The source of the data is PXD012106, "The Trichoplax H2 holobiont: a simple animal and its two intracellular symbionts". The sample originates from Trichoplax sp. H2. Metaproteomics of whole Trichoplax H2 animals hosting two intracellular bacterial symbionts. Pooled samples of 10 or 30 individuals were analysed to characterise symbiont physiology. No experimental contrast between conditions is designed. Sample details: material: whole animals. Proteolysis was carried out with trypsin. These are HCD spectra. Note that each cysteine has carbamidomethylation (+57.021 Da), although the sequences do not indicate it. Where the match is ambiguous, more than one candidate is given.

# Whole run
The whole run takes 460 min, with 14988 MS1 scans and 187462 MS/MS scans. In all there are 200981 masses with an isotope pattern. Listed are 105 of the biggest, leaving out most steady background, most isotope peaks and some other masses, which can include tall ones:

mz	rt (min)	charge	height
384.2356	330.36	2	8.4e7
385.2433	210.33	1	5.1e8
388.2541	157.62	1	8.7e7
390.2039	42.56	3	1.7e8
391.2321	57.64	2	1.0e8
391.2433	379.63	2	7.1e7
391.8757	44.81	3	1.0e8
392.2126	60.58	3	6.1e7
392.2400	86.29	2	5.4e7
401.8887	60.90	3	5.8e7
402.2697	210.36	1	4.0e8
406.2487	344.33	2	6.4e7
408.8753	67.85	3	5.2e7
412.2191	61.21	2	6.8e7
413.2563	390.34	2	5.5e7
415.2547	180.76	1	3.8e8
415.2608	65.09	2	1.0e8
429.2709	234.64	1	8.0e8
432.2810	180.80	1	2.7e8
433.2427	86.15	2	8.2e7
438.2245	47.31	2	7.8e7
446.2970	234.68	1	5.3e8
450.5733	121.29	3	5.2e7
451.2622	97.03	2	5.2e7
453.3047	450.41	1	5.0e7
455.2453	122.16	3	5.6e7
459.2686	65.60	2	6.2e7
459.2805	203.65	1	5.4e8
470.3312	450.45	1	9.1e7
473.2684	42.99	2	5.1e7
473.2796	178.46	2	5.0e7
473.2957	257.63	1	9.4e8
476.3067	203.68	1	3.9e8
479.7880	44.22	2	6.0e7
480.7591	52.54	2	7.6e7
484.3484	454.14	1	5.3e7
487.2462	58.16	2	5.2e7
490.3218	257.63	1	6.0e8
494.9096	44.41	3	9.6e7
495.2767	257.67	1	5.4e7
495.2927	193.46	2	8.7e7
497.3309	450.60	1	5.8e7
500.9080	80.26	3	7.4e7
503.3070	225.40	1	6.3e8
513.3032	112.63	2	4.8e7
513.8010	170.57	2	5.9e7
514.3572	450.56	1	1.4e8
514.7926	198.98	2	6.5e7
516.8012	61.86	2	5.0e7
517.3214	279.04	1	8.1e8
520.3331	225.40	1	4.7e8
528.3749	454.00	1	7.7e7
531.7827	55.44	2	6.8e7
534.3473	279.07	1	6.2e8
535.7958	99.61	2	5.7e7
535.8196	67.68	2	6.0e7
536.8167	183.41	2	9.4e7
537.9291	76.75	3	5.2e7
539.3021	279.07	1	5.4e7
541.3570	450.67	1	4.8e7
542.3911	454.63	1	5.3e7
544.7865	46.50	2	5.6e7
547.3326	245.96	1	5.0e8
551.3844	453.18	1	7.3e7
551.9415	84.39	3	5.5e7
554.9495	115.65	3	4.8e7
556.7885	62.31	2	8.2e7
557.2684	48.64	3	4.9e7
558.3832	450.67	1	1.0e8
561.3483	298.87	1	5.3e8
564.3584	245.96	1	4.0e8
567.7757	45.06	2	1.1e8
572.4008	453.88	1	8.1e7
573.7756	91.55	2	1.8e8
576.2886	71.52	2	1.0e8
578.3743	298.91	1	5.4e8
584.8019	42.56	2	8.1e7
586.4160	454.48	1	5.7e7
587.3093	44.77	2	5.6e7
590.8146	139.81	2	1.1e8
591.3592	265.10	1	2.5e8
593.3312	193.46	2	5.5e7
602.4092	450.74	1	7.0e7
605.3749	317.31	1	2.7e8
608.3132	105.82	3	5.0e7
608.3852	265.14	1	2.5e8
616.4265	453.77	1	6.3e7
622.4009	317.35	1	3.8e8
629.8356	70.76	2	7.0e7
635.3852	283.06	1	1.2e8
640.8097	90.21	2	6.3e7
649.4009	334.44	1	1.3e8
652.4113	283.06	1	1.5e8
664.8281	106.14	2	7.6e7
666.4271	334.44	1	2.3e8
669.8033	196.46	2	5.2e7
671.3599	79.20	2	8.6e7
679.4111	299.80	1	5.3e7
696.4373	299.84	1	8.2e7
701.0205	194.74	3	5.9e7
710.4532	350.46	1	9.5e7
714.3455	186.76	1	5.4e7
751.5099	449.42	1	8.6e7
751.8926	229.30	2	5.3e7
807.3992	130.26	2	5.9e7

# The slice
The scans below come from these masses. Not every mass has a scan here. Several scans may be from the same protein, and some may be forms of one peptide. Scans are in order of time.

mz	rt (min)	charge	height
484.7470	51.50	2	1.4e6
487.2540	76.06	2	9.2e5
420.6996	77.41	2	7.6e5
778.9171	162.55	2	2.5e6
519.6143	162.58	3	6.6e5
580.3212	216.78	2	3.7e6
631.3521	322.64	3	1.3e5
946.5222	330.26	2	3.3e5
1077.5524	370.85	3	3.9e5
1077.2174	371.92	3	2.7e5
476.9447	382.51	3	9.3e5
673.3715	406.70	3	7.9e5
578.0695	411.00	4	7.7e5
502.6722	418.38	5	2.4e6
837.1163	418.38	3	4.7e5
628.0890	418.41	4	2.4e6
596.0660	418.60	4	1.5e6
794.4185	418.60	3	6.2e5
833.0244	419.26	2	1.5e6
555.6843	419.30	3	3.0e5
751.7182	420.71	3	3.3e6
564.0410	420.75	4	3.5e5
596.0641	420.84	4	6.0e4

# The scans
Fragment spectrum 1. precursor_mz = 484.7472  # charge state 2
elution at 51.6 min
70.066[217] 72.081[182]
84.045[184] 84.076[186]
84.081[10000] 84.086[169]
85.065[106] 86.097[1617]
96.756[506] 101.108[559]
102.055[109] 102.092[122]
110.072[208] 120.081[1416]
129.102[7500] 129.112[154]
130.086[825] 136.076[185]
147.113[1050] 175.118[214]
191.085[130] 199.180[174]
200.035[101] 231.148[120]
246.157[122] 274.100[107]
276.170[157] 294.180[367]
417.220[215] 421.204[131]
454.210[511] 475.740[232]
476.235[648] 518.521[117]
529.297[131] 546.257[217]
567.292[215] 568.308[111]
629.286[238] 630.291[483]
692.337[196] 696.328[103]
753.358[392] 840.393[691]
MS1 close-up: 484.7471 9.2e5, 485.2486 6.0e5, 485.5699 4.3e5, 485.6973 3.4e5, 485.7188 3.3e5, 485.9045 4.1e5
Top hit: KSGELCFK (near certain)
Ion assignments: 147.113 (y1), 294.180 (y2), 454.210 (y3), 567.292 (y4), 696.328 (y5), 753.358 (y6), 840.393 (y7), 129.102 (y1-H2O), 130.086 (y1-NH3), 276.170 (y2-H2O), 101.108 (a1), 475.740 (precursor-H2O(2+)), 476.235 (precursor-NH3(2+)), 274.100 (int(SGE)), 84.045 (imm E-H2O), 84.081 (imm K-NH3), 86.097 (imm L/I), 102.055 (imm E), 120.081 (imm F)

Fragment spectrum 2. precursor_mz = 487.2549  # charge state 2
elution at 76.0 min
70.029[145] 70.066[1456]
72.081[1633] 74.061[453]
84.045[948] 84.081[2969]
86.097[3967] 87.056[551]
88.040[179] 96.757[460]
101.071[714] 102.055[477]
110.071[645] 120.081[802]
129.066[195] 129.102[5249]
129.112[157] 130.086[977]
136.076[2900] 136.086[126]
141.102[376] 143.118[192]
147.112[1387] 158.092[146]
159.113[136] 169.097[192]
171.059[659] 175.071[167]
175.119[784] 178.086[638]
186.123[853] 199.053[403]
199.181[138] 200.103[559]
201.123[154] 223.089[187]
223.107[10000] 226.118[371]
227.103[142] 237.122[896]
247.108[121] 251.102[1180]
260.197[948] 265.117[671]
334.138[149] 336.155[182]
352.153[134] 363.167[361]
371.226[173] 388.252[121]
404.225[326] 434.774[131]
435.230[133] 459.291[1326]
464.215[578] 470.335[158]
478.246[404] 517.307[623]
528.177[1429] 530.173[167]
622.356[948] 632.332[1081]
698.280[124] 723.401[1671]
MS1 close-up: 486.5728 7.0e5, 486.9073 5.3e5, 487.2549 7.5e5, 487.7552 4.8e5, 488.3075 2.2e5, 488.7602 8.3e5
Top hit: SYTYAQIK (near certain)
Ion assignments: 147.112 (y1), 260.197 (y2), 388.252 (y3), 459.291 (y4), 622.356 (y5), 723.401 (y6), 251.102 (b2), 352.153 (b3), 129.102 (y1-H2O), 130.086 (y1-NH3), 371.226 (y3-NH3), 334.138 (b3-H2O), 223.107 (a2), 478.246 (precursor-H2O(2+)), 200.103 (int(AQ)), 237.122 (int(YT-CO)), 247.108 (int(YT-H2O)), 265.117 (int(YT)), 336.155 (int(TYA)), 363.167 (int(YAQ)), 464.215 (int(TYAQ)), 74.061 (imm T), 84.045 (imm Q-NH3), 84.081 (imm K-NH3), 86.097 (imm L/I), 101.071 (imm Q), 136.076 (imm Y)

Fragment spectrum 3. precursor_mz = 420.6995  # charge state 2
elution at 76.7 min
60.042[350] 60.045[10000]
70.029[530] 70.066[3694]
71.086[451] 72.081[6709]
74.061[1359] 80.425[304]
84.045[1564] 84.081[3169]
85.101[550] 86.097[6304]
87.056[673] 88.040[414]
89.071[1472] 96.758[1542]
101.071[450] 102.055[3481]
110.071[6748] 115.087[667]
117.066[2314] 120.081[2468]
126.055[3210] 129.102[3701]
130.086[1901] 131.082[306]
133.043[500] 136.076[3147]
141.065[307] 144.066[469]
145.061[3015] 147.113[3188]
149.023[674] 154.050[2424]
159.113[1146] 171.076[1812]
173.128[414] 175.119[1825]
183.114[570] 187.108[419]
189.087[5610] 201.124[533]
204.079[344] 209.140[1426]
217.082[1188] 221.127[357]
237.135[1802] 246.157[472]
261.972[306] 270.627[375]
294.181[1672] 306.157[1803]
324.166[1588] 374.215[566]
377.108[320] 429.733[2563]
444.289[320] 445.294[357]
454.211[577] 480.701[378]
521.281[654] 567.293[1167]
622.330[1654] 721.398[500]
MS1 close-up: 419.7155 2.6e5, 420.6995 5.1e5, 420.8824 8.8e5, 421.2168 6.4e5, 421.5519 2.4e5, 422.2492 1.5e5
Relative to scan 1, the neutral mass is about 128.10 Da lighter. Recurring here: that scan's y1, y2, y3 and y4.
Top hit: SGELCFK (near certain)
Ion assignments: 147.113 (y1), 294.181 (y2), 454.211 (y3), 567.293 (y4), 145.061 (b2), 129.102 (y1-H2O), 130.086 (y1-NH3), 60.045 (a1), 117.066 (a2), 84.045 (imm E-H2O), 84.081 (imm K-NH3), 86.097 (imm L/I), 102.055 (imm E), 120.081 (imm F), 133.043 (imm C(cam))

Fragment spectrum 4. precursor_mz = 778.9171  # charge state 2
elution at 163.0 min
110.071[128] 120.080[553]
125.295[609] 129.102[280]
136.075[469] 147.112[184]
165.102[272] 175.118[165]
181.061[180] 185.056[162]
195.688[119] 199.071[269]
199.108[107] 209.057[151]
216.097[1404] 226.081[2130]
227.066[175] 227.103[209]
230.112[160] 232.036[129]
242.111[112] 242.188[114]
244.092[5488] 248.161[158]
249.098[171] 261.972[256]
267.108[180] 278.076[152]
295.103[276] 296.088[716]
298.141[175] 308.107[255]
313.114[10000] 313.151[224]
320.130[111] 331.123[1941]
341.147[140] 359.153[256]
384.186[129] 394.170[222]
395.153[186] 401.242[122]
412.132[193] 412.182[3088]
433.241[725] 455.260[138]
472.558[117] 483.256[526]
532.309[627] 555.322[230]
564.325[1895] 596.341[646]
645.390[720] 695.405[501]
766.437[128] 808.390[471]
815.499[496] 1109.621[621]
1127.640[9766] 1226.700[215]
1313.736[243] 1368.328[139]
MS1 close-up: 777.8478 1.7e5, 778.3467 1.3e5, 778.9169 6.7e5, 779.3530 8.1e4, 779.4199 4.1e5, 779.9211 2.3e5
Top hit: NESVPGSAGILVANTK (near certain)
Ion assignments: 147.112 (y1), 248.161 (y2), 433.241 (y4), 532.309 (y5), 645.390 (y6), 815.499 (y8), 1127.640 (y12), 564.325 (y12(2+)), 1226.700 (y13), 1313.736 (y14), 244.092 (b2), 331.123 (b3), 129.102 (y1-H2O), 1109.621 (y12-H2O), 555.322 (y12-H2O(2+)), 226.081 (b2-H2O), 227.066 (b2-NH3), 313.114 (b3-H2O), 412.182 (b4-H2O), 216.097 (a2), 242.111 (int(PGS)), 313.151 (int(PGSA)), 483.256 (int(PGSAGI))

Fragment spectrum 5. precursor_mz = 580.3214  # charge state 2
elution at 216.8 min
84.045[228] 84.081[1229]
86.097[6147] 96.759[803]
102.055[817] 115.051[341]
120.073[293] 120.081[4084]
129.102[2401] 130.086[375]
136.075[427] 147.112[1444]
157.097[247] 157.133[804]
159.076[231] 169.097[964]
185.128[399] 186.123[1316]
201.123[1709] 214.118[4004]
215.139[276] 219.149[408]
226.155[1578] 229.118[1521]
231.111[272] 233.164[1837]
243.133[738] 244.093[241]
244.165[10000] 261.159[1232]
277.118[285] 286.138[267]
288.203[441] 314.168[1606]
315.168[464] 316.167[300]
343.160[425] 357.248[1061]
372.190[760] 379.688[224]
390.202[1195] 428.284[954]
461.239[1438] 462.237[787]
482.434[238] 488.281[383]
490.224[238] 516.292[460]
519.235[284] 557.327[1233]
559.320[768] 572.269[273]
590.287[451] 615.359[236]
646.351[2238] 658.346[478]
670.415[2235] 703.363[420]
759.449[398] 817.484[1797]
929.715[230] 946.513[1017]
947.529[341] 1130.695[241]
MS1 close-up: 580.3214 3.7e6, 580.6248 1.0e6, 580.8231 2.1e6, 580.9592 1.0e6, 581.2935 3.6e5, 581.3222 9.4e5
Top hit: GGVEFIEAIPK (near certain)
Ion assignments: 147.112 (y1), 244.165 (y2), 357.248 (y3), 428.284 (y4), 557.327 (y5), 670.415 (y6), 817.484 (y7), 946.513 (y8), 115.051 (b2), 214.118 (b3), 343.160 (b4), 490.224 (b5), 129.102 (y1-H2O), 130.086 (y1-NH3), 226.155 (y2-H2O), 186.123 (a3), 315.168 (a4), 462.237 (a5), 157.097 (int(GV)), 157.133 (int(AI-CO)), 185.128 (int(AI)), 201.123 (int(VE-CO)), 215.139 (int(IE-CO)), 229.118 (int(VE)), 233.164 (int(FI-CO)), 243.133 (int(IE)), 261.159 (int(FI)), 277.118 (int(EF)), 286.138 (int(GVE)), 314.168 (int(IEA)), 372.190 (int(EFI-H2O)), 390.202 (int(EFI)), 461.239 (int(FIEA)), 84.045 (imm E-H2O), 84.081 (imm K-NH3), 86.097 (imm L/I), 102.055 (imm E), 120.081 (imm F)

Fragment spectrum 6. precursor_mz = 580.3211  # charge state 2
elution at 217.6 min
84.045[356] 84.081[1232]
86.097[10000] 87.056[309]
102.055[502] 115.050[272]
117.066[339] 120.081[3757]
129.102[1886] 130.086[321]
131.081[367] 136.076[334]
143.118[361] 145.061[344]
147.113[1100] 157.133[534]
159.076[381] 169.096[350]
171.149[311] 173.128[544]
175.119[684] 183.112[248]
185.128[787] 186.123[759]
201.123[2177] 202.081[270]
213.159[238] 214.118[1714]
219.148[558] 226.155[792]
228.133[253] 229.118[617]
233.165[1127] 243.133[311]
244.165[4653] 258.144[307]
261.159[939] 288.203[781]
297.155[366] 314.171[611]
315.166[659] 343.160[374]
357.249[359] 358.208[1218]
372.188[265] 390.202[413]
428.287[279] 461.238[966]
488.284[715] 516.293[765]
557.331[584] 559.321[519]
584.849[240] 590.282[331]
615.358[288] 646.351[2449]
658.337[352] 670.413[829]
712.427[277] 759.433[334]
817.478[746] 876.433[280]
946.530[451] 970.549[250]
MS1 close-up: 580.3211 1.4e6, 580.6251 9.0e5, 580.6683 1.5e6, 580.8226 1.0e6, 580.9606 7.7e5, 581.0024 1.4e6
Same precursor as scan 5. Shared peaks include scan 5's y1, y2, y3, y4, y5, y6, y7 and y8.
Top hit: GGVEFIEAIPK (near certain)
Ion assignments: 147.113 (y1), 244.165 (y2), 357.249 (y3), 428.287 (y4), 557.331 (y5), 670.413 (y6), 817.478 (y7), 946.530 (y8), 115.050 (b2), 214.118 (b3), 343.160 (b4), 129.102 (y1-H2O), 130.086 (y1-NH3), 226.155 (y2-H2O), 87.056 (a2), 186.123 (a3), 315.166 (a4), 157.133 (int(AI-CO)), 185.128 (int(AI)), 201.123 (int(VE-CO)), 229.118 (int(VE)), 233.165 (int(FI-CO)), 243.133 (int(IE)), 261.159 (int(FI)), 314.171 (int(IEA)), 390.202 (int(EFI)), 461.238 (int(FIEA)), 84.045 (imm E-H2O), 84.081 (imm K-NH3), 86.097 (imm L/I), 102.055 (imm E), 120.081 (imm F)
Apparently also in the isolation window: SGLNSIVVEEIKIPNK, 3+, precursor 580.67. Ions: 145.061 (b2), 258.144 (b3), 358.208 (y3), 372.188 (b4), 970.549 (y8)

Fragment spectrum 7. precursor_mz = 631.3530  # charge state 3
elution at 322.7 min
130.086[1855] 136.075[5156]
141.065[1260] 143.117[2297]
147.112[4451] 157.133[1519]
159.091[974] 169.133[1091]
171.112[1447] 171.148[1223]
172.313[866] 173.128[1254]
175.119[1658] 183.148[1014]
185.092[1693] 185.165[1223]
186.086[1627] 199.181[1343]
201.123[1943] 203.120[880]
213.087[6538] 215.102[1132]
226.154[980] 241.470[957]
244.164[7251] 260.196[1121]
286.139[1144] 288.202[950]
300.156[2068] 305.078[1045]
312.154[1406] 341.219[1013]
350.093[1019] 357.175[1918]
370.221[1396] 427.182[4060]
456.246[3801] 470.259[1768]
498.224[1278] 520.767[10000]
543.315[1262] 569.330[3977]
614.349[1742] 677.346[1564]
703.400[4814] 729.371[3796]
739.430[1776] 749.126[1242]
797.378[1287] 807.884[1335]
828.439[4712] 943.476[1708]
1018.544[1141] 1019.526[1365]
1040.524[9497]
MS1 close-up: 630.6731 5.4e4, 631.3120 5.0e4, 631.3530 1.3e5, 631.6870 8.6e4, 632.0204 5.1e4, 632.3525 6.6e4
Top hit: IADVAVIGIPDVDAGELPK (near certain)
Ion assignments: 147.112 (y1), 244.164 (y2), 543.315 (y5), 614.349 (y6), 729.371 (y7), 828.439 (y8), 943.476 (y9), 1040.524 (y10), 520.767 (y10(2+)), 300.156 (b3), 470.259 (b5), 569.330 (b6), 739.430 (b8), 130.086 (y1-NH3), 226.154 (y2-H2O), 157.133 (a2), 143.117 (int(VA-CO)), 171.112 (int(VA)), 185.092 (int(PD-CO)), 213.087 (int(PD)), 215.102 (int(DV)), 286.139 (int(ADV)), 312.154 (int(PDV)), 341.219 (int(AVIG)), 357.175 (int(ADVA)), 427.182 (int(PDVD))

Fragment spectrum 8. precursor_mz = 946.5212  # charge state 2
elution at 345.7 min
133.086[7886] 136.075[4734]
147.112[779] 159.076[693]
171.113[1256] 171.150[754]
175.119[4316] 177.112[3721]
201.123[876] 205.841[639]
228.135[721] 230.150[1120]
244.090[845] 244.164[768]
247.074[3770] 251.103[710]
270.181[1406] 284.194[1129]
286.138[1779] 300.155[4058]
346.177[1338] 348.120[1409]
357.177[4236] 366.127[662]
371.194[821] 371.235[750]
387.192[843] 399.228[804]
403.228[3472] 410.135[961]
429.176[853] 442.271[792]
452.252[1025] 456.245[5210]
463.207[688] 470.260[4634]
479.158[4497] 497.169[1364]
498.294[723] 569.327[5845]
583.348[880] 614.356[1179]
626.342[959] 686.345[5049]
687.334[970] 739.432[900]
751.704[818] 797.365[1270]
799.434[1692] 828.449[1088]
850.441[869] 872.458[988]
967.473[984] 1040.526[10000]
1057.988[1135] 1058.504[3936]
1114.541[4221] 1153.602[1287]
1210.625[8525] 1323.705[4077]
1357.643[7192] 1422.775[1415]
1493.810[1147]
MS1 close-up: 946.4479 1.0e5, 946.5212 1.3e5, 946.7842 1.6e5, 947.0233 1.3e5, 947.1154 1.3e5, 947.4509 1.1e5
Same neutral mass as scan 7, at another charge, but 23 min later. Shared peaks include that scan's b5, b6, b8, y1, y2, y6, y8 and y10.
Top hit: IADVAVIGIPDVDAGELPK (near certain)
Ion assignments: 147.112 (y1), 244.164 (y2), 614.356 (y6), 828.449 (y8), 1040.526 (y10), 1153.602 (y11), 1210.625 (y12), 1323.705 (y13), 1422.775 (y14), 1493.810 (y15), 300.155 (b3), 399.228 (b4), 470.260 (b5), 569.327 (b6), 739.432 (b8), 452.252 (b5-H2O), 244.090 (int(DAG)), 270.181 (int(VAV)), 284.194 (int(AVI)), 286.138 (int(ADV)), 357.177 (int(ADVA)), 371.194 (int(AGEL))
Apparently also in the isolation window: MDYSIINEGDLTKPCTAEIPADIDR, 3+, precursor 946.45. Ions: 175.119 (y1), 247.074 (b2), 403.228 (y3), 410.135 (b3), 497.169 (b4), 686.345 (y6), 1357.643 (y12)

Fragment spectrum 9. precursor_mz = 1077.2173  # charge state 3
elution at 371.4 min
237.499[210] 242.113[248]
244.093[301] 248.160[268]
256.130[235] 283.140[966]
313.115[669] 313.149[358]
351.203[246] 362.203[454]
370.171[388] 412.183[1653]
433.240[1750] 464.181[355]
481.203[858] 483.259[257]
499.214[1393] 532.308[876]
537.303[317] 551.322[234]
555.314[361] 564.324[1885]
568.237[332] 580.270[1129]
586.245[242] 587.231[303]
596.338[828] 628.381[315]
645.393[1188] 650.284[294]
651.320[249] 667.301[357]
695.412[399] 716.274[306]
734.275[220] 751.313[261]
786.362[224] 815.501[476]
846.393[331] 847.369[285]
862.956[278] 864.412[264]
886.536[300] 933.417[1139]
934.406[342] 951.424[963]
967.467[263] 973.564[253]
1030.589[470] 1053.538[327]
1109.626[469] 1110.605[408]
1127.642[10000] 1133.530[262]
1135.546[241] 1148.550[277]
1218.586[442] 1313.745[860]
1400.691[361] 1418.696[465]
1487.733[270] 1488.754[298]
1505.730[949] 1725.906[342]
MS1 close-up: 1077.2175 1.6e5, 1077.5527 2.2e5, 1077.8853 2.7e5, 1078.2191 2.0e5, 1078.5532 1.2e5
Compared with scan 4, this peptide measures about 1672.81 Da heavier. Recurring here: scan 4's y2, y4, y5, y6, y8, y12, y12(2+) and y14.
Top hit: QGFGMTELSPVATVSPANESVPGSAGILVANTK (near certain)
Ion assignments: 248.160 (y2), 362.203 (y3), 433.240 (y4), 532.308 (y5), 645.393 (y6), 815.501 (y8), 886.536 (y9), 973.564 (y10), 1030.589 (y11), 1127.642 (y12), 564.324 (y12(2+)), 1313.745 (y14), 862.956 (y18(2+)), 751.313 (b7), 951.424 (b9), 1218.586 (b12), 1418.696 (b14), 1505.730 (b15), 1109.626 (y12-H2O), 555.314 (y12-H2O(2+)), 734.275 (b7-NH3), 847.369 (b8-NH3), 933.417 (b9-H2O), 934.406 (b9-NH3), 1400.691 (b14-H2O), 1487.733 (b15-H2O), 242.113 (int(PGS)), 244.093 (int(NE)), 256.130 (int(SPA)), 283.140 (int(PAN)), 313.149 (int(PGSA)), 370.171 (int(SPAN)), 412.183 (int(PANE)), 483.259 (int(PGSAGI)), 499.214 (int(PANES))

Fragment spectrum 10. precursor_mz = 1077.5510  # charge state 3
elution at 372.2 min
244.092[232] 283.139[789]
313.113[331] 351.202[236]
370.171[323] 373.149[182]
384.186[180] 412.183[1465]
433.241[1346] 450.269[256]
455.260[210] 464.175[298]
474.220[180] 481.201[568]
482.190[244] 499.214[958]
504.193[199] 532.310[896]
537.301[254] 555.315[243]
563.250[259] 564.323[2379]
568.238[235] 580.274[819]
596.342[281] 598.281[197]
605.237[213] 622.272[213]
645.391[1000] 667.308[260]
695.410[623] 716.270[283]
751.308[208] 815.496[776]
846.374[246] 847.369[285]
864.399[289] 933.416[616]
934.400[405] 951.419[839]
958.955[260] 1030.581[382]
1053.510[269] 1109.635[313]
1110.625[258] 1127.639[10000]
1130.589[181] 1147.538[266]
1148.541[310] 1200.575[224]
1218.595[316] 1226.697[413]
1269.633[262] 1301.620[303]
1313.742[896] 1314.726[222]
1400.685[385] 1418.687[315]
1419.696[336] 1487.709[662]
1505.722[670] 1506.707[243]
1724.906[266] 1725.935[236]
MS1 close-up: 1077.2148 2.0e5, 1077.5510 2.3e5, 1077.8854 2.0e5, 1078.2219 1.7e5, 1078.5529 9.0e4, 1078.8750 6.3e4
Top hit: QGFGMTELSPVATVSPANESVPGSAGILVANTK at M+1 (near certain)
Ion assignments: 433.241 (y4), 532.310 (y5), 645.391 (y6), 815.496 (y8), 1030.581 (y11), 1127.639 (y12), 564.323 (y12(2+)), 1226.697 (y13), 1313.742 (y14), 1724.906 (y18), 622.272 (b6), 751.308 (b7), 864.399 (b8), 951.419 (b9), 1147.538 (b11), 1218.595 (b12), 1418.687 (b14), 1505.722 (b15), 1109.635 (y12-H2O), 1110.625 (y12-NH3), 555.315 (y12-H2O(2+)), 373.149 (b4-NH3), 504.193 (b5-NH3), 605.237 (b6-NH3), 846.374 (b8-H2O), 847.369 (b8-NH3), 933.416 (b9-H2O), 934.400 (b9-NH3), 1200.575 (b12-H2O), 1301.620 (b13-H2O), 1400.685 (b14-H2O), 1487.709 (b15-H2O), 244.092 (int(NE)), 283.139 (int(PAN)), 370.171 (int(SPAN)), 412.183 (int(PANE)), 499.214 (int(PANES)), 598.281 (int(PANESV)), 1148.541 (b11 13C), 1419.696 (b14 13C)

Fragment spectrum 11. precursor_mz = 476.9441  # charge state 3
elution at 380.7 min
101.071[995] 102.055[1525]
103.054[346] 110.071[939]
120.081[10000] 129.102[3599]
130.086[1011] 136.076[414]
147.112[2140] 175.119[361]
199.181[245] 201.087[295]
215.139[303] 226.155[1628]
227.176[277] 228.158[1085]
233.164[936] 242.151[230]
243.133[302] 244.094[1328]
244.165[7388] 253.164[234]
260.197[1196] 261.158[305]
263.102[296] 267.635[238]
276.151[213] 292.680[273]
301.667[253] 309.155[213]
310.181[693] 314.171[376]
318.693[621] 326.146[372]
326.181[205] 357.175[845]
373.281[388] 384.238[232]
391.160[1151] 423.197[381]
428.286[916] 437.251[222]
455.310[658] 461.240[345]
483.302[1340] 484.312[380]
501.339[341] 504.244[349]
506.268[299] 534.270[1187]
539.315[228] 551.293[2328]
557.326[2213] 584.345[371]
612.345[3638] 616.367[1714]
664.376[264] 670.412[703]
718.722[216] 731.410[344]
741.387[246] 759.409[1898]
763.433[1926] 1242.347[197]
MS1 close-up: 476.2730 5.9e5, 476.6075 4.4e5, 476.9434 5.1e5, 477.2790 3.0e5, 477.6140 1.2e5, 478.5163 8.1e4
Compared with scan 5, the neutral mass is about 269.18 Da heavier. Recurring here: scan 5's y1, y2, y4, y5 and y6. Moved by the same mass: that scan's b2 to 384.238 (b4 here), b3 to 483.302 (b5 here), b4 to 612.345 (b6 here), b5 to 759.409 (b7 here).
Top hit: LRGGVEFIEAIPK (near certain)
Ion assignments: 147.112 (y1), 244.165 (y2), 428.286 (y4), 557.326 (y5), 670.412 (y6), 384.238 (b4), 483.302 (b5), 612.345 (b6), 759.409 (b7), 129.102 (y1-H2O), 130.086 (y1-NH3), 226.155 (y2-H2O), 539.315 (y5-H2O), 253.164 (b2-NH3), 455.310 (a5), 201.087 (int(EA)), 215.139 (int(IE-CO)), 233.164 (int(FI-CO)), 243.133 (int(IE)), 261.158 (int(FI)), 314.171 (int(IEA)), 461.240 (int(FIEA)), 102.055 (imm E), 120.081 (imm F)

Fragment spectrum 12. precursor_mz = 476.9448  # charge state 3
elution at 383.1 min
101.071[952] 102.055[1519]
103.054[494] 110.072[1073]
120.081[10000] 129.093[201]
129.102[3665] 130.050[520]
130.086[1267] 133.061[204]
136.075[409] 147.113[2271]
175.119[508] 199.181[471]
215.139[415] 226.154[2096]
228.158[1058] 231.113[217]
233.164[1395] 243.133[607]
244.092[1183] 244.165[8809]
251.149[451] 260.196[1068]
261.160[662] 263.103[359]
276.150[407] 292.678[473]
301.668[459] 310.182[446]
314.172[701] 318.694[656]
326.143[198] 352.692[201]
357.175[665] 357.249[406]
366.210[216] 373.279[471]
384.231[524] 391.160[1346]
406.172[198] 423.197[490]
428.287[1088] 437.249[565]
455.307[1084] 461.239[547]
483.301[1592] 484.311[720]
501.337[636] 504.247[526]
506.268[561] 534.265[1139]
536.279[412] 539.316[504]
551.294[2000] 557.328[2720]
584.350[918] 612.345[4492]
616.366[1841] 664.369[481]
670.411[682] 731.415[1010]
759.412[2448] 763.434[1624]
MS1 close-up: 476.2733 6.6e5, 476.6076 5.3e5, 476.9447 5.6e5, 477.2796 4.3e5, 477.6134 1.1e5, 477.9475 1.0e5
The same precursor as scan 11, but 2 min later. Shared peaks include that scan's b5, b6, b7, y1, y2, y4, y5 and y6.
Top hit: LRGGVEFIEAIPK (near certain)
Ion assignments: 147.113 (y1), 244.165 (y2), 357.249 (y3), 428.287 (y4), 557.328 (y5), 670.411 (y6), 384.231 (b4), 483.301 (b5), 612.345 (b6), 759.412 (b7), 129.102 (y1-H2O), 130.086 (y1-NH3), 226.154 (y2-H2O), 539.316 (y5-H2O), 455.307 (a5), 584.350 (a6), 731.415 (a7), 215.139 (int(IE-CO)), 233.164 (int(FI-CO)), 243.133 (int(IE)), 261.160 (int(FI)), 314.172 (int(IEA)), 461.239 (int(FIEA)), 102.055 (imm E), 120.081 (imm F)

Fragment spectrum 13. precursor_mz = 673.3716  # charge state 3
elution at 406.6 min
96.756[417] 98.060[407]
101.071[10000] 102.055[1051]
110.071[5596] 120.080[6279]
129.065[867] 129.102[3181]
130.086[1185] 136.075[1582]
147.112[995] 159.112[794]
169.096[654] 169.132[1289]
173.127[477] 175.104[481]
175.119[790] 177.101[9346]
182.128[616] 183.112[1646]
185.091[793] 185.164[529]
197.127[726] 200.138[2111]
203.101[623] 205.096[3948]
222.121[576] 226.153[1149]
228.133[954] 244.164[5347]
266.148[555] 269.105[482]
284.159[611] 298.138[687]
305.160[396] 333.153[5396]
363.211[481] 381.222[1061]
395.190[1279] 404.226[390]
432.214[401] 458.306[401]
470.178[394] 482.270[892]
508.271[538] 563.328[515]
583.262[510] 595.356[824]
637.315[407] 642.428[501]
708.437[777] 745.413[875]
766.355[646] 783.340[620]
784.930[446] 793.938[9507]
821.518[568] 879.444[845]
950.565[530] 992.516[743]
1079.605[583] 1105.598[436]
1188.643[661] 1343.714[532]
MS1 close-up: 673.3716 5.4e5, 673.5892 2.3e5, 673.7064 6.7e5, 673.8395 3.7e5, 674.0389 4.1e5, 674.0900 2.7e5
Top hit: GFQVPPAELEELLLTHPK (near certain)
Ion assignments: 147.112 (y1), 244.164 (y2), 381.222 (y3), 482.270 (y4), 595.356 (y5), 708.437 (y6), 821.518 (y7), 950.565 (y8), 1079.605 (y9), 745.413 (y13(2+)), 793.938 (y14(2+)), 205.096 (b2), 333.153 (b3), 129.102 (y1-H2O), 130.086 (y1-NH3), 226.153 (y2-H2O), 363.211 (y3-H2O), 784.930 (y14-H2O(2+)), 177.101 (a2), 305.160 (a3), 169.096 (int(PA)), 169.132 (int(VP-CO)), 197.127 (int(VP)), 200.138 (int(QV-CO)), 228.133 (int(QV)), 266.148 (int(PPA)), 298.138 (int(PAE)), 395.190 (int(PPAE)), 508.271 (int(PPAEL)), 637.315 (int(PPAELE)), 101.071 (imm Q), 102.055 (imm E), 110.071 (imm H), 120.080 (imm F)
Apparently also in the isolation window: HSMNLEAVNTYEGTHDIHALILGR, 4+, precursor 673.59. Ions: 175.119 (y1), 458.306 (y4), 470.178 (b4), 583.262 (b5), 642.428 (y6), 783.340 (b7)

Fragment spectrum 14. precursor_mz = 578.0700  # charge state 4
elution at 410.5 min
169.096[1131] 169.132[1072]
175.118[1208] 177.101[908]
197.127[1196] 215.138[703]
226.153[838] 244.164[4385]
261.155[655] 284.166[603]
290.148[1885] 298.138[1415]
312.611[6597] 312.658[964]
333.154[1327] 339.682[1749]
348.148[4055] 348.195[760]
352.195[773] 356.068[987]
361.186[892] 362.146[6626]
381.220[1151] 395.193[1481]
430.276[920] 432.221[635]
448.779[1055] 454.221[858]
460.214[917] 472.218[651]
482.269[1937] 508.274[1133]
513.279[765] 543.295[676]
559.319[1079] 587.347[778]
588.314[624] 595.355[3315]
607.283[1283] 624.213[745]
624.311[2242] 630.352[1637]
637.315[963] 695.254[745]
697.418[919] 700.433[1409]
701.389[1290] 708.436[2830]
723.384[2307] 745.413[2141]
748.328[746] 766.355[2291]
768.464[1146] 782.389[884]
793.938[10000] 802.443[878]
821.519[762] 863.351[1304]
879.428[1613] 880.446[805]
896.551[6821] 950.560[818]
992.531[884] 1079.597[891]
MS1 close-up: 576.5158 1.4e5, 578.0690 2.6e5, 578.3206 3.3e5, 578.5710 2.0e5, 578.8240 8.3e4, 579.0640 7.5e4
Compared with scan 13, this peptide measures about 291.16 Da heavier. Shared peaks include scan 13's y4, y5, y6, y7, y8, y9, y13(2+) and y14(2+). Shifted by that mass: that scan's b3 to 624.311 (b5 here).
Top hit: YKGFQVPPAELEELLLTHPK (near certain)
Ion assignments: 244.164 (y2), 381.220 (y3), 482.269 (y4), 595.355 (y5), 708.436 (y6), 821.519 (y7), 950.560 (y8), 1079.597 (y9), 745.413 (y13(2+)), 793.938 (y14(2+)), 624.311 (b5), 312.658 (b5(2+)), 723.384 (b6), 226.153 (y2-H2O), 607.283 (b5-NH3), 298.138 (int(PAE)), 333.154 (int(GFQ)), 352.195 (int(LTH)), 395.193 (int(PPAE)), 432.221 (int(GFQV)), 508.274 (int(PPAEL)), 637.315 (int(PPAELE))

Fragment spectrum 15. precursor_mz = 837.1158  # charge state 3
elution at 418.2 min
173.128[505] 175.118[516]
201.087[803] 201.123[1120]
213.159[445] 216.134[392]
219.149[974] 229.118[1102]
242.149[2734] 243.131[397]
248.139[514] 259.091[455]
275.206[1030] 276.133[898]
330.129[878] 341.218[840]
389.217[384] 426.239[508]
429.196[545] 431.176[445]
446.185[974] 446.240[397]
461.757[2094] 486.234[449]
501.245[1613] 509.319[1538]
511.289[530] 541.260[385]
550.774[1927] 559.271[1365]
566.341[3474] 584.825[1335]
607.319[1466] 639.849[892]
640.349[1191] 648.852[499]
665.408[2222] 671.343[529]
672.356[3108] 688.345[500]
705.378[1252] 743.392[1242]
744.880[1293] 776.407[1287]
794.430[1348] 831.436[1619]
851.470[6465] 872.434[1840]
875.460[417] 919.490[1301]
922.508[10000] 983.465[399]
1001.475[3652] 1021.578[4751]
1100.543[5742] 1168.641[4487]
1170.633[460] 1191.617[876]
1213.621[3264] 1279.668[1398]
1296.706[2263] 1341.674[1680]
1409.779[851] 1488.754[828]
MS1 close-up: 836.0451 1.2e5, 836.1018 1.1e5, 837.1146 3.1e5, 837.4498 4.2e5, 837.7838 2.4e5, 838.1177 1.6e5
Top hit: KSDDLIAEEVIQFVAGEVGPHKK (near certain)
Ion assignments: 275.206 (y2), 509.319 (y4), 566.341 (y5), 665.408 (y6), 851.470 (y8), 426.239 (y8(2+)), 922.508 (y9), 461.757 (y9(2+)), 1021.578 (y10), 511.289 (y10(2+)), 1168.641 (y11), 584.825 (y11(2+)), 1296.706 (y12), 648.852 (y12(2+)), 1409.779 (y13), 919.490 (y17(2+)), 216.134 (b2), 446.185 (b4), 559.271 (b5), 672.356 (b6), 743.392 (b7), 872.434 (b8), 1001.475 (b9), 501.245 (b9(2+)), 1100.543 (b10), 550.774 (b10(2+)), 1213.621 (b11), 607.319 (b11(2+)), 1341.674 (b12), 671.343 (b12(2+)), 1488.754 (b13), 744.880 (b13(2+)), 389.217 (y7-NH3(2+)), 1279.668 (y12-NH3), 639.849 (y12-H2O(2+)), 640.349 (y12-NH3(2+)), 875.460 (y16-NH3(2+)), 541.260 (b5-H2O), 983.465 (b9-H2O), 831.436 (precursor-NH3(3+)), 201.087 (int(AE)), 201.123 (int(DL-CO)), 213.159 (int(VI)), 229.118 (int(DL)), 242.149 (int(IQ)), 248.139 (int(QF-CO)), 259.091 (int(EE)), 276.133 (int(QF)), 330.129 (int(AEE)), 341.218 (int(VIQ)), 429.196 (int(AEEV)), 431.176 (int(SDDL)), 446.240 (int(QFVA))

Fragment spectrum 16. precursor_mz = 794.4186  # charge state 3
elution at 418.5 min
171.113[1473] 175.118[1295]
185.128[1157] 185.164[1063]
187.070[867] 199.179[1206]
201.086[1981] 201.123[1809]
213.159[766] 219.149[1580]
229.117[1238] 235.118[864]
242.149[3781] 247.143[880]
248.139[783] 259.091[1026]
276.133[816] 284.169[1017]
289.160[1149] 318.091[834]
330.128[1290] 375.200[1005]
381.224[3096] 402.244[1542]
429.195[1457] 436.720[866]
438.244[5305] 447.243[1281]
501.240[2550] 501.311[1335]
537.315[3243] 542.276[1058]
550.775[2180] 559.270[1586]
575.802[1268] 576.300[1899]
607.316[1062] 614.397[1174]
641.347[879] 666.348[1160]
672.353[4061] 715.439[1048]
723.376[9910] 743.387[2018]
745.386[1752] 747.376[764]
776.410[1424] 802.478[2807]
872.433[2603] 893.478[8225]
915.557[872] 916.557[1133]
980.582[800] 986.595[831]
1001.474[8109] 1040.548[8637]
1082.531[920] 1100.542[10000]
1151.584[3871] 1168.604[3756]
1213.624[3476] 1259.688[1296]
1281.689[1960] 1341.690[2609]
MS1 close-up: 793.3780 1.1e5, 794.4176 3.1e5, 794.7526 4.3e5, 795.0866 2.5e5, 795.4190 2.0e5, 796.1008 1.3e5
Against scan 15, this peptide measures about 128.09 Da lighter. The peaks in common include that scan's b8, b9, b9(2+), b10, b10(2+), b11, b11(2+) and b12. Shifted by that mass: that scan's y4 to 381.224 (y3 here), y5 to 438.244 (y4 here), y6 to 537.315 (y5 here), y8 to 723.376 (y7 here), y10 to 893.478 (y9 here).
Top hit: KSDDLIAEEVIQFVAGEVGPHK (near certain)
Ion assignments: 284.169 (y2), 381.224 (y3), 438.244 (y4), 537.315 (y5), 666.348 (y6), 723.376 (y7), 893.478 (y9), 447.243 (y9(2+)), 1040.548 (y10), 1168.604 (y11), 1281.689 (y12), 641.347 (y12(2+)), 559.270 (b5), 672.353 (b6), 743.387 (b7), 872.433 (b8), 436.720 (b8(2+)), 1001.474 (b9), 501.240 (b9(2+)), 1100.542 (b10), 550.775 (b10(2+)), 1213.624 (b11), 607.316 (b11(2+)), 1341.690 (b12), 1151.584 (y11-NH3), 575.802 (y11-H2O(2+)), 1082.531 (b10-H2O), 171.113 (int(VA)), 185.128 (int(IA)), 185.164 (int(VI-CO)), 187.070 (int(GE)), 201.086 (int(AE)), 201.123 (int(DL-CO)), 213.159 (int(VI)), 219.149 (int(FV-CO)), 229.117 (int(DL)), 235.118 (int(PH)), 242.149 (int(IQ)), 247.143 (int(FV)), 248.139 (int(QF-CO)), 259.091 (int(EE)), 276.133 (int(QF)), 318.091 (int(SDD)), 330.128 (int(AEE)), 375.200 (int(QFV)), 429.195 (int(AEEV))

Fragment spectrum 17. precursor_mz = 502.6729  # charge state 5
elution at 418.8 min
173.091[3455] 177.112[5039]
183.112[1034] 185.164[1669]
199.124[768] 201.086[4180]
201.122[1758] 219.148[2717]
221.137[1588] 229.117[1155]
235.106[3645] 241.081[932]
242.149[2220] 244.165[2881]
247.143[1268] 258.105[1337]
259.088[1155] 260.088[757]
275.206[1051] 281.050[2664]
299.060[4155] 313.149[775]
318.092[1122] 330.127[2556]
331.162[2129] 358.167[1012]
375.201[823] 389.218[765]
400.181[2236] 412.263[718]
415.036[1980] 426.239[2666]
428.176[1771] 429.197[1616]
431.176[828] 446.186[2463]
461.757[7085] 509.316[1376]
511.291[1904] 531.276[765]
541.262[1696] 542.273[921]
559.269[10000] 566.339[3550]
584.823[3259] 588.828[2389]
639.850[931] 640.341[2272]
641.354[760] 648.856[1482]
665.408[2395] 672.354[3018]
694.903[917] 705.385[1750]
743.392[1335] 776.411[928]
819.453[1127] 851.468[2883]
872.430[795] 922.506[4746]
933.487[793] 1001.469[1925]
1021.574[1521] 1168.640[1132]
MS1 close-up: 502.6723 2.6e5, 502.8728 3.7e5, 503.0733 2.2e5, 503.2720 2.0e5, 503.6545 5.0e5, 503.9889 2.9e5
The same neutral mass as scan 15, at another charge. Shared peaks include that scan's y8(2+), y9, y9(2+), y10, y10(2+), y11, y11(2+) and y12(2+).
Top hit: KSDDLIAEEVIQFVAGEVGPHKK (near certain)
Ion assignments: 275.206 (y2), 412.263 (y3), 509.316 (y4), 566.339 (y5), 665.408 (y6), 851.468 (y8), 426.239 (y8(2+)), 922.506 (y9), 461.757 (y9(2+)), 1021.574 (y10), 511.291 (y10(2+)), 1168.640 (y11), 584.823 (y11(2+)), 648.856 (y12(2+)), 819.453 (y15(2+)), 331.162 (b3), 446.186 (b4), 559.269 (b5), 672.354 (b6), 743.392 (b7), 872.430 (b8), 1001.469 (b9), 389.218 (y7-NH3(2+)), 639.850 (y12-H2O(2+)), 640.341 (y12-NH3(2+)), 313.149 (b3-H2O), 428.176 (b4-H2O), 541.262 (b5-H2O), 531.276 (a5), 173.091 (int(AE-CO)), 201.086 (int(AE)), 201.122 (int(DL-CO)), 219.148 (int(FV-CO)), 229.117 (int(DL)), 242.149 (int(IQ)), 247.143 (int(FV)), 258.105 (int(AGE)), 318.092 (int(SDD)), 330.127 (int(AEE)), 375.201 (int(QFV)), 429.197 (int(AEEV)), 431.176 (int(SDDL))

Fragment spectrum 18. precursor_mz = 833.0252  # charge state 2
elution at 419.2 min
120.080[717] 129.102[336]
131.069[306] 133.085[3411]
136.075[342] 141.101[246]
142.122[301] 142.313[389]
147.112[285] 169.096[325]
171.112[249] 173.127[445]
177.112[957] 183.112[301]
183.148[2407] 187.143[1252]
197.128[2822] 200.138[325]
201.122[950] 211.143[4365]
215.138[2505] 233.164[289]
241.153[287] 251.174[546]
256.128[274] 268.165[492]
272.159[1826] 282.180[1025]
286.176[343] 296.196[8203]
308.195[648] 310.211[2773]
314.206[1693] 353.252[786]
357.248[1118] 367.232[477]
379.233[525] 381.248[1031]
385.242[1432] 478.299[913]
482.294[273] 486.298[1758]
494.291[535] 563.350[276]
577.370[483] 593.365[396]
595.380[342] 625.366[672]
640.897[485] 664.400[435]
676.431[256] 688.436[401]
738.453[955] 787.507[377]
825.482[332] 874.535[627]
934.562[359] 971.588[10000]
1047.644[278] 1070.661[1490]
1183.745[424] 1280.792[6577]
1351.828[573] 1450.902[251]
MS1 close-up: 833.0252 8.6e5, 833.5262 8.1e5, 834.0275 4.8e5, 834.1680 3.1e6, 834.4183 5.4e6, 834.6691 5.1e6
Top hit: ITVAPIVPPIAVFLSK (near certain)
Ion assignments: 147.112 (y1), 494.291 (y4), 593.365 (y5), 664.400 (y6), 874.535 (y8), 971.588 (y9), 486.298 (y9(2+)), 1070.661 (y10), 1183.745 (y11), 1280.792 (y12), 640.897 (y12(2+)), 1351.828 (y13), 1450.902 (y14), 215.138 (b2), 314.206 (b3), 385.242 (b4), 482.294 (b5), 595.380 (b6), 129.102 (y1-H2O), 197.128 (b2-H2O), 296.196 (b3-H2O), 367.232 (b4-H2O), 577.370 (b6-H2O), 187.143 (a2), 357.248 (a4), 141.101 (int(AP-CO)), 169.096 (int(AP)), 171.112 (int(VA)), 173.127 (int(TV-CO)), 183.112 (int(TV-H2O)), 183.148 (int(PI-CO)), 201.122 (int(TV)), 211.143 (int(PI)), 268.165 (int(VAP)), 272.159 (int(TVA)), 282.180 (int(API)), 308.195 (int(PPI)), 310.211 (int(PIV)), 379.233 (int(PPIA)), 381.248 (int(VAPI)), 478.299 (int(PPIAV)), 625.366 (int(PPIAVF)), 120.080 (imm F)

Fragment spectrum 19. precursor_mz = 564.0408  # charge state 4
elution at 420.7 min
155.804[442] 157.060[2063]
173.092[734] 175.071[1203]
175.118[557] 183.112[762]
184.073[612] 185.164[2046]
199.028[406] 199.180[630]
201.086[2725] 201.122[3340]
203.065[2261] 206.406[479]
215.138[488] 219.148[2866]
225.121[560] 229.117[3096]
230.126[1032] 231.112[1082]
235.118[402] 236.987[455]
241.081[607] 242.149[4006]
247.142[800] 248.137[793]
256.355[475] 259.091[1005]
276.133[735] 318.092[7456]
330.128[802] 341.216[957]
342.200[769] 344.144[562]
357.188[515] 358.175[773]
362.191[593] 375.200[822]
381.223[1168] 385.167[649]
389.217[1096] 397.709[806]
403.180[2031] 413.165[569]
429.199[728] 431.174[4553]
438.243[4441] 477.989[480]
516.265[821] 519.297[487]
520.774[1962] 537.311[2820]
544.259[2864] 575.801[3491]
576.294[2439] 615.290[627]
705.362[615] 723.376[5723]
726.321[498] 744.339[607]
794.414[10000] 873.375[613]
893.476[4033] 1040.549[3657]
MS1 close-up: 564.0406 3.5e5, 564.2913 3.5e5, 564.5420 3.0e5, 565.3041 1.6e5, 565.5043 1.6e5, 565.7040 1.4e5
Relative to scan 16, this peptide measures about 128.10 Da lighter. Shared peaks include that scan's y3, y4, y5, y7, y9 and y10. Shifted by that mass: that scan's b5 to 431.174 (b4 here), b6 to 544.259 (b5 here), b7 to 615.290 (b6 here), b8 to 744.339 (b7 here), b9 to 873.375 (b8 here).
Top hit: SDDLIAEEVIQFVAGEVGPHK (near certain)
Ion assignments: 381.223 (y3), 438.243 (y4), 537.311 (y5), 723.376 (y7), 362.191 (y7(2+)), 794.414 (y8), 397.709 (y8(2+)), 893.476 (y9), 1040.549 (y10), 520.774 (y10(2+)), 203.065 (b2), 318.092 (b3), 431.174 (b4), 544.259 (b5), 615.290 (b6), 744.339 (b7), 873.375 (b8), 705.362 (y7-H2O), 575.801 (y11-H2O(2+)), 576.294 (y11-NH3(2+)), 413.165 (b4-H2O), 726.321 (b7-H2O), 175.071 (a2), 403.180 (a4), 516.265 (a5), 173.092 (int(AE-CO)), 201.086 (int(AE)), 201.122 (int(DL-CO)), 219.148 (int(FV-CO)), 229.117 (int(DL)), 235.118 (int(PH)), 241.081 (int(EE-H2O)), 242.149 (int(IQ)), 247.142 (int(FV)), 248.137 (int(QF-CO)), 259.091 (int(EE)), 276.133 (int(QF)), 330.128 (int(AEE)), 341.216 (int(VIQ)), 342.200 (int(DLI)), 344.144 (int(DDL)), 375.200 (int(QFV)), 389.217 (int(IQF))

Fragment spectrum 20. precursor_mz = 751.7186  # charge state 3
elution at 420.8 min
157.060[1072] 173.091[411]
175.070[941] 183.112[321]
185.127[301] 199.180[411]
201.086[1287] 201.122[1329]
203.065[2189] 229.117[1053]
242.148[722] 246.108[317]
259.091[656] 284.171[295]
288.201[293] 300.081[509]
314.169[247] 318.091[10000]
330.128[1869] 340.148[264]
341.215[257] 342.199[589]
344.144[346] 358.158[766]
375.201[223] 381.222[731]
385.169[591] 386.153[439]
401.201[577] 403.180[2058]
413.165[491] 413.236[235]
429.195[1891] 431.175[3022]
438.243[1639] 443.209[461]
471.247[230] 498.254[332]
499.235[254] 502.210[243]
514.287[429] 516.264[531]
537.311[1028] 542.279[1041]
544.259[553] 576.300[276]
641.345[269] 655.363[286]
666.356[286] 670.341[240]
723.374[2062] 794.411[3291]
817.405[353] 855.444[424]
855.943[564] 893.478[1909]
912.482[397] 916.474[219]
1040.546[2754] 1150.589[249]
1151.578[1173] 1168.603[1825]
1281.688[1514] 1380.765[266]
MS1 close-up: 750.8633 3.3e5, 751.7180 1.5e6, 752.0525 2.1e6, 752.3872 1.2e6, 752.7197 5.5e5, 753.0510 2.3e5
Same neutral mass as scan 19, at another charge and at about the same time. Shared peaks include scan 19's b5, y3, y4, y5, y7, y8, y9 and y10.
Top hit: SDDLIAEEVIQFVAGEVGPHK (near certain)
Ion assignments: 284.171 (y2), 381.222 (y3), 438.243 (y4), 537.311 (y5), 666.356 (y6), 723.374 (y7), 794.411 (y8), 893.478 (y9), 1040.546 (y10), 1168.603 (y11), 1281.688 (y12), 641.345 (y12(2+)), 1380.765 (y13), 855.444 (y16(2+)), 203.065 (b2), 318.091 (b3), 431.175 (b4), 544.259 (b5), 1150.589 (y11-H2O), 1151.578 (y11-NH3), 300.081 (b3-H2O), 413.165 (b4-H2O), 175.070 (a2), 403.180 (a4), 516.264 (a5), 173.091 (int(AE-CO)), 185.127 (int(IA)), 201.086 (int(AE)), 201.122 (int(DL-CO)), 229.117 (int(DL)), 242.148 (int(IQ)), 259.091 (int(EE)), 314.169 (int(IAE)), 330.128 (int(AEE)), 340.148 (int(EEV-H2O)), 341.215 (int(VIQ)), 342.199 (int(DLI)), 344.144 (int(DDL)), 358.158 (int(EEV)), 375.201 (int(QFV)), 413.236 (int(DLIA)), 429.195 (int(AEEV)), 443.209 (int(IAEE)), 855.943 (y16(2+) 13C)

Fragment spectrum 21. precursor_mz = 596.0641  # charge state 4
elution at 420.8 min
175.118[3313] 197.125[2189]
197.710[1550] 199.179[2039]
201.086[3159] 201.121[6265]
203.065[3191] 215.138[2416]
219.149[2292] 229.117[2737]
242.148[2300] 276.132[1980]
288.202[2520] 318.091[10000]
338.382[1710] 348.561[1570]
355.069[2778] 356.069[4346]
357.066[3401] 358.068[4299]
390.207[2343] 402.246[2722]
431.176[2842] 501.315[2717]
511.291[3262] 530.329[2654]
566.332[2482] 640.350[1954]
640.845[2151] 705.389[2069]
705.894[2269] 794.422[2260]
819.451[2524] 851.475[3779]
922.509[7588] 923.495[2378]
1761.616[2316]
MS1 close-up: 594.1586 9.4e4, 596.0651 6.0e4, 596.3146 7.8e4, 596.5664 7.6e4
Against scan 19, the neutral mass is about 128.09 Da heavier. The peaks in common include scan 19's b2, b3 and b4. Shifted by that mass: that scan's y4 to 566.332 (y5 here), y7 to 851.475 (y8 here), y8 to 922.509 (y9 here).
Top hit: SDDLIAEEVIQFVAGEVGPHKK (very likely)
Ion assignments: 566.332 (y5), 851.475 (y8), 922.509 (y9), 511.291 (y10(2+)), 705.389 (y13(2+)), 819.451 (y15(2+)), 203.065 (b2), 318.091 (b3), 431.176 (b4), 640.350 (y12-NH3(2+)), 705.894 (y13(2+) 13C)

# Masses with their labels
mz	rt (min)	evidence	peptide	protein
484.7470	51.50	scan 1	KSGELCFK	Luciferin 4-monooxygenase (B3RXG4)
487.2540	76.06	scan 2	SYTYAQIK	Luciferin 4-monooxygenase (B3RXG4)
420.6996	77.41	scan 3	SGELCFK	Luciferin 4-monooxygenase (B3RXG4)
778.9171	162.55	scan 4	NESVPGSAGILVANTK	Luciferin 4-monooxygenase (B3RXG4)
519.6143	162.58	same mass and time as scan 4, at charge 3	NESVPGSAGILVANTK	Luciferin 4-monooxygenase (B3RXG4)
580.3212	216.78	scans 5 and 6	GGVEFIEAIPK	Luciferin 4-monooxygenase (B3RXG4)
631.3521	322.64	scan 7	IADVAVIGIPDVDAGELPK	Luciferin 4-monooxygenase (B3RXG4)
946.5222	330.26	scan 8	IADVAVIGIPDVDAGELPK	Luciferin 4-monooxygenase (B3RXG4)
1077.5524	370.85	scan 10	QGFGMTELSPVATVSPANESVPGSAGILVANTK at M+1	Luciferin 4-monooxygenase (B3RXG4)
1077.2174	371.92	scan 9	QGFGMTELSPVATVSPANESVPGSAGILVANTK	Luciferin 4-monooxygenase (B3RXG4)
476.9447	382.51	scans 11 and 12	LRGGVEFIEAIPK	Luciferin 4-monooxygenase (B3RXG4)
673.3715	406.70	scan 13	GFQVPPAELEELLLTHPK	Luciferin 4-monooxygenase (B3RXG4)
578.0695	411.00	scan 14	YKGFQVPPAELEELLLTHPK	Luciferin 4-monooxygenase (B3RXG4)
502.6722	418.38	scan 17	KSDDLIAEEVIQFVAGEVGPHKK	Luciferin 4-monooxygenase (B3RXG4)
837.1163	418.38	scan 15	KSDDLIAEEVIQFVAGEVGPHKK	Luciferin 4-monooxygenase (B3RXG4)
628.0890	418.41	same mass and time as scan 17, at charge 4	KSDDLIAEEVIQFVAGEVGPHKK	Luciferin 4-monooxygenase (B3RXG4)
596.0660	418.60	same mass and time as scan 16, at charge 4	KSDDLIAEEVIQFVAGEVGPHK	Luciferin 4-monooxygenase (B3RXG4)
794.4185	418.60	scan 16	KSDDLIAEEVIQFVAGEVGPHK	Luciferin 4-monooxygenase (B3RXG4)
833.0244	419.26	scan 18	ITVAPIVPPIAVFLSK	Luciferin 4-monooxygenase (B3RXG4)
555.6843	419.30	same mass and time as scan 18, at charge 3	ITVAPIVPPIAVFLSK	Luciferin 4-monooxygenase (B3RXG4)
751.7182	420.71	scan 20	SDDLIAEEVIQFVAGEVGPHK	Luciferin 4-monooxygenase (B3RXG4)
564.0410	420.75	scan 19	SDDLIAEEVIQFVAGEVGPHK	Luciferin 4-monooxygenase (B3RXG4)
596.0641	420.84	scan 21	SDDLIAEEVIQFVAGEVGPHKK	Luciferin 4-monooxygenase (B3RXG4)

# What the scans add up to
- Scans 1, 2, 3, 4, 5, 6, 7, 8, 9, 10, 11, 12, 13, 14, 15, 16, 17, 18, 19, 20 and 21: 15 peptides of Luciferin 4-monooxygenase (TRIADDRAFT_56199, B3RXG4, Trichoplax adhaerens). These scans cover residues 15-22, 232-247, 287-319, 335-342, 393-431 and 437-472 of its 499 residues.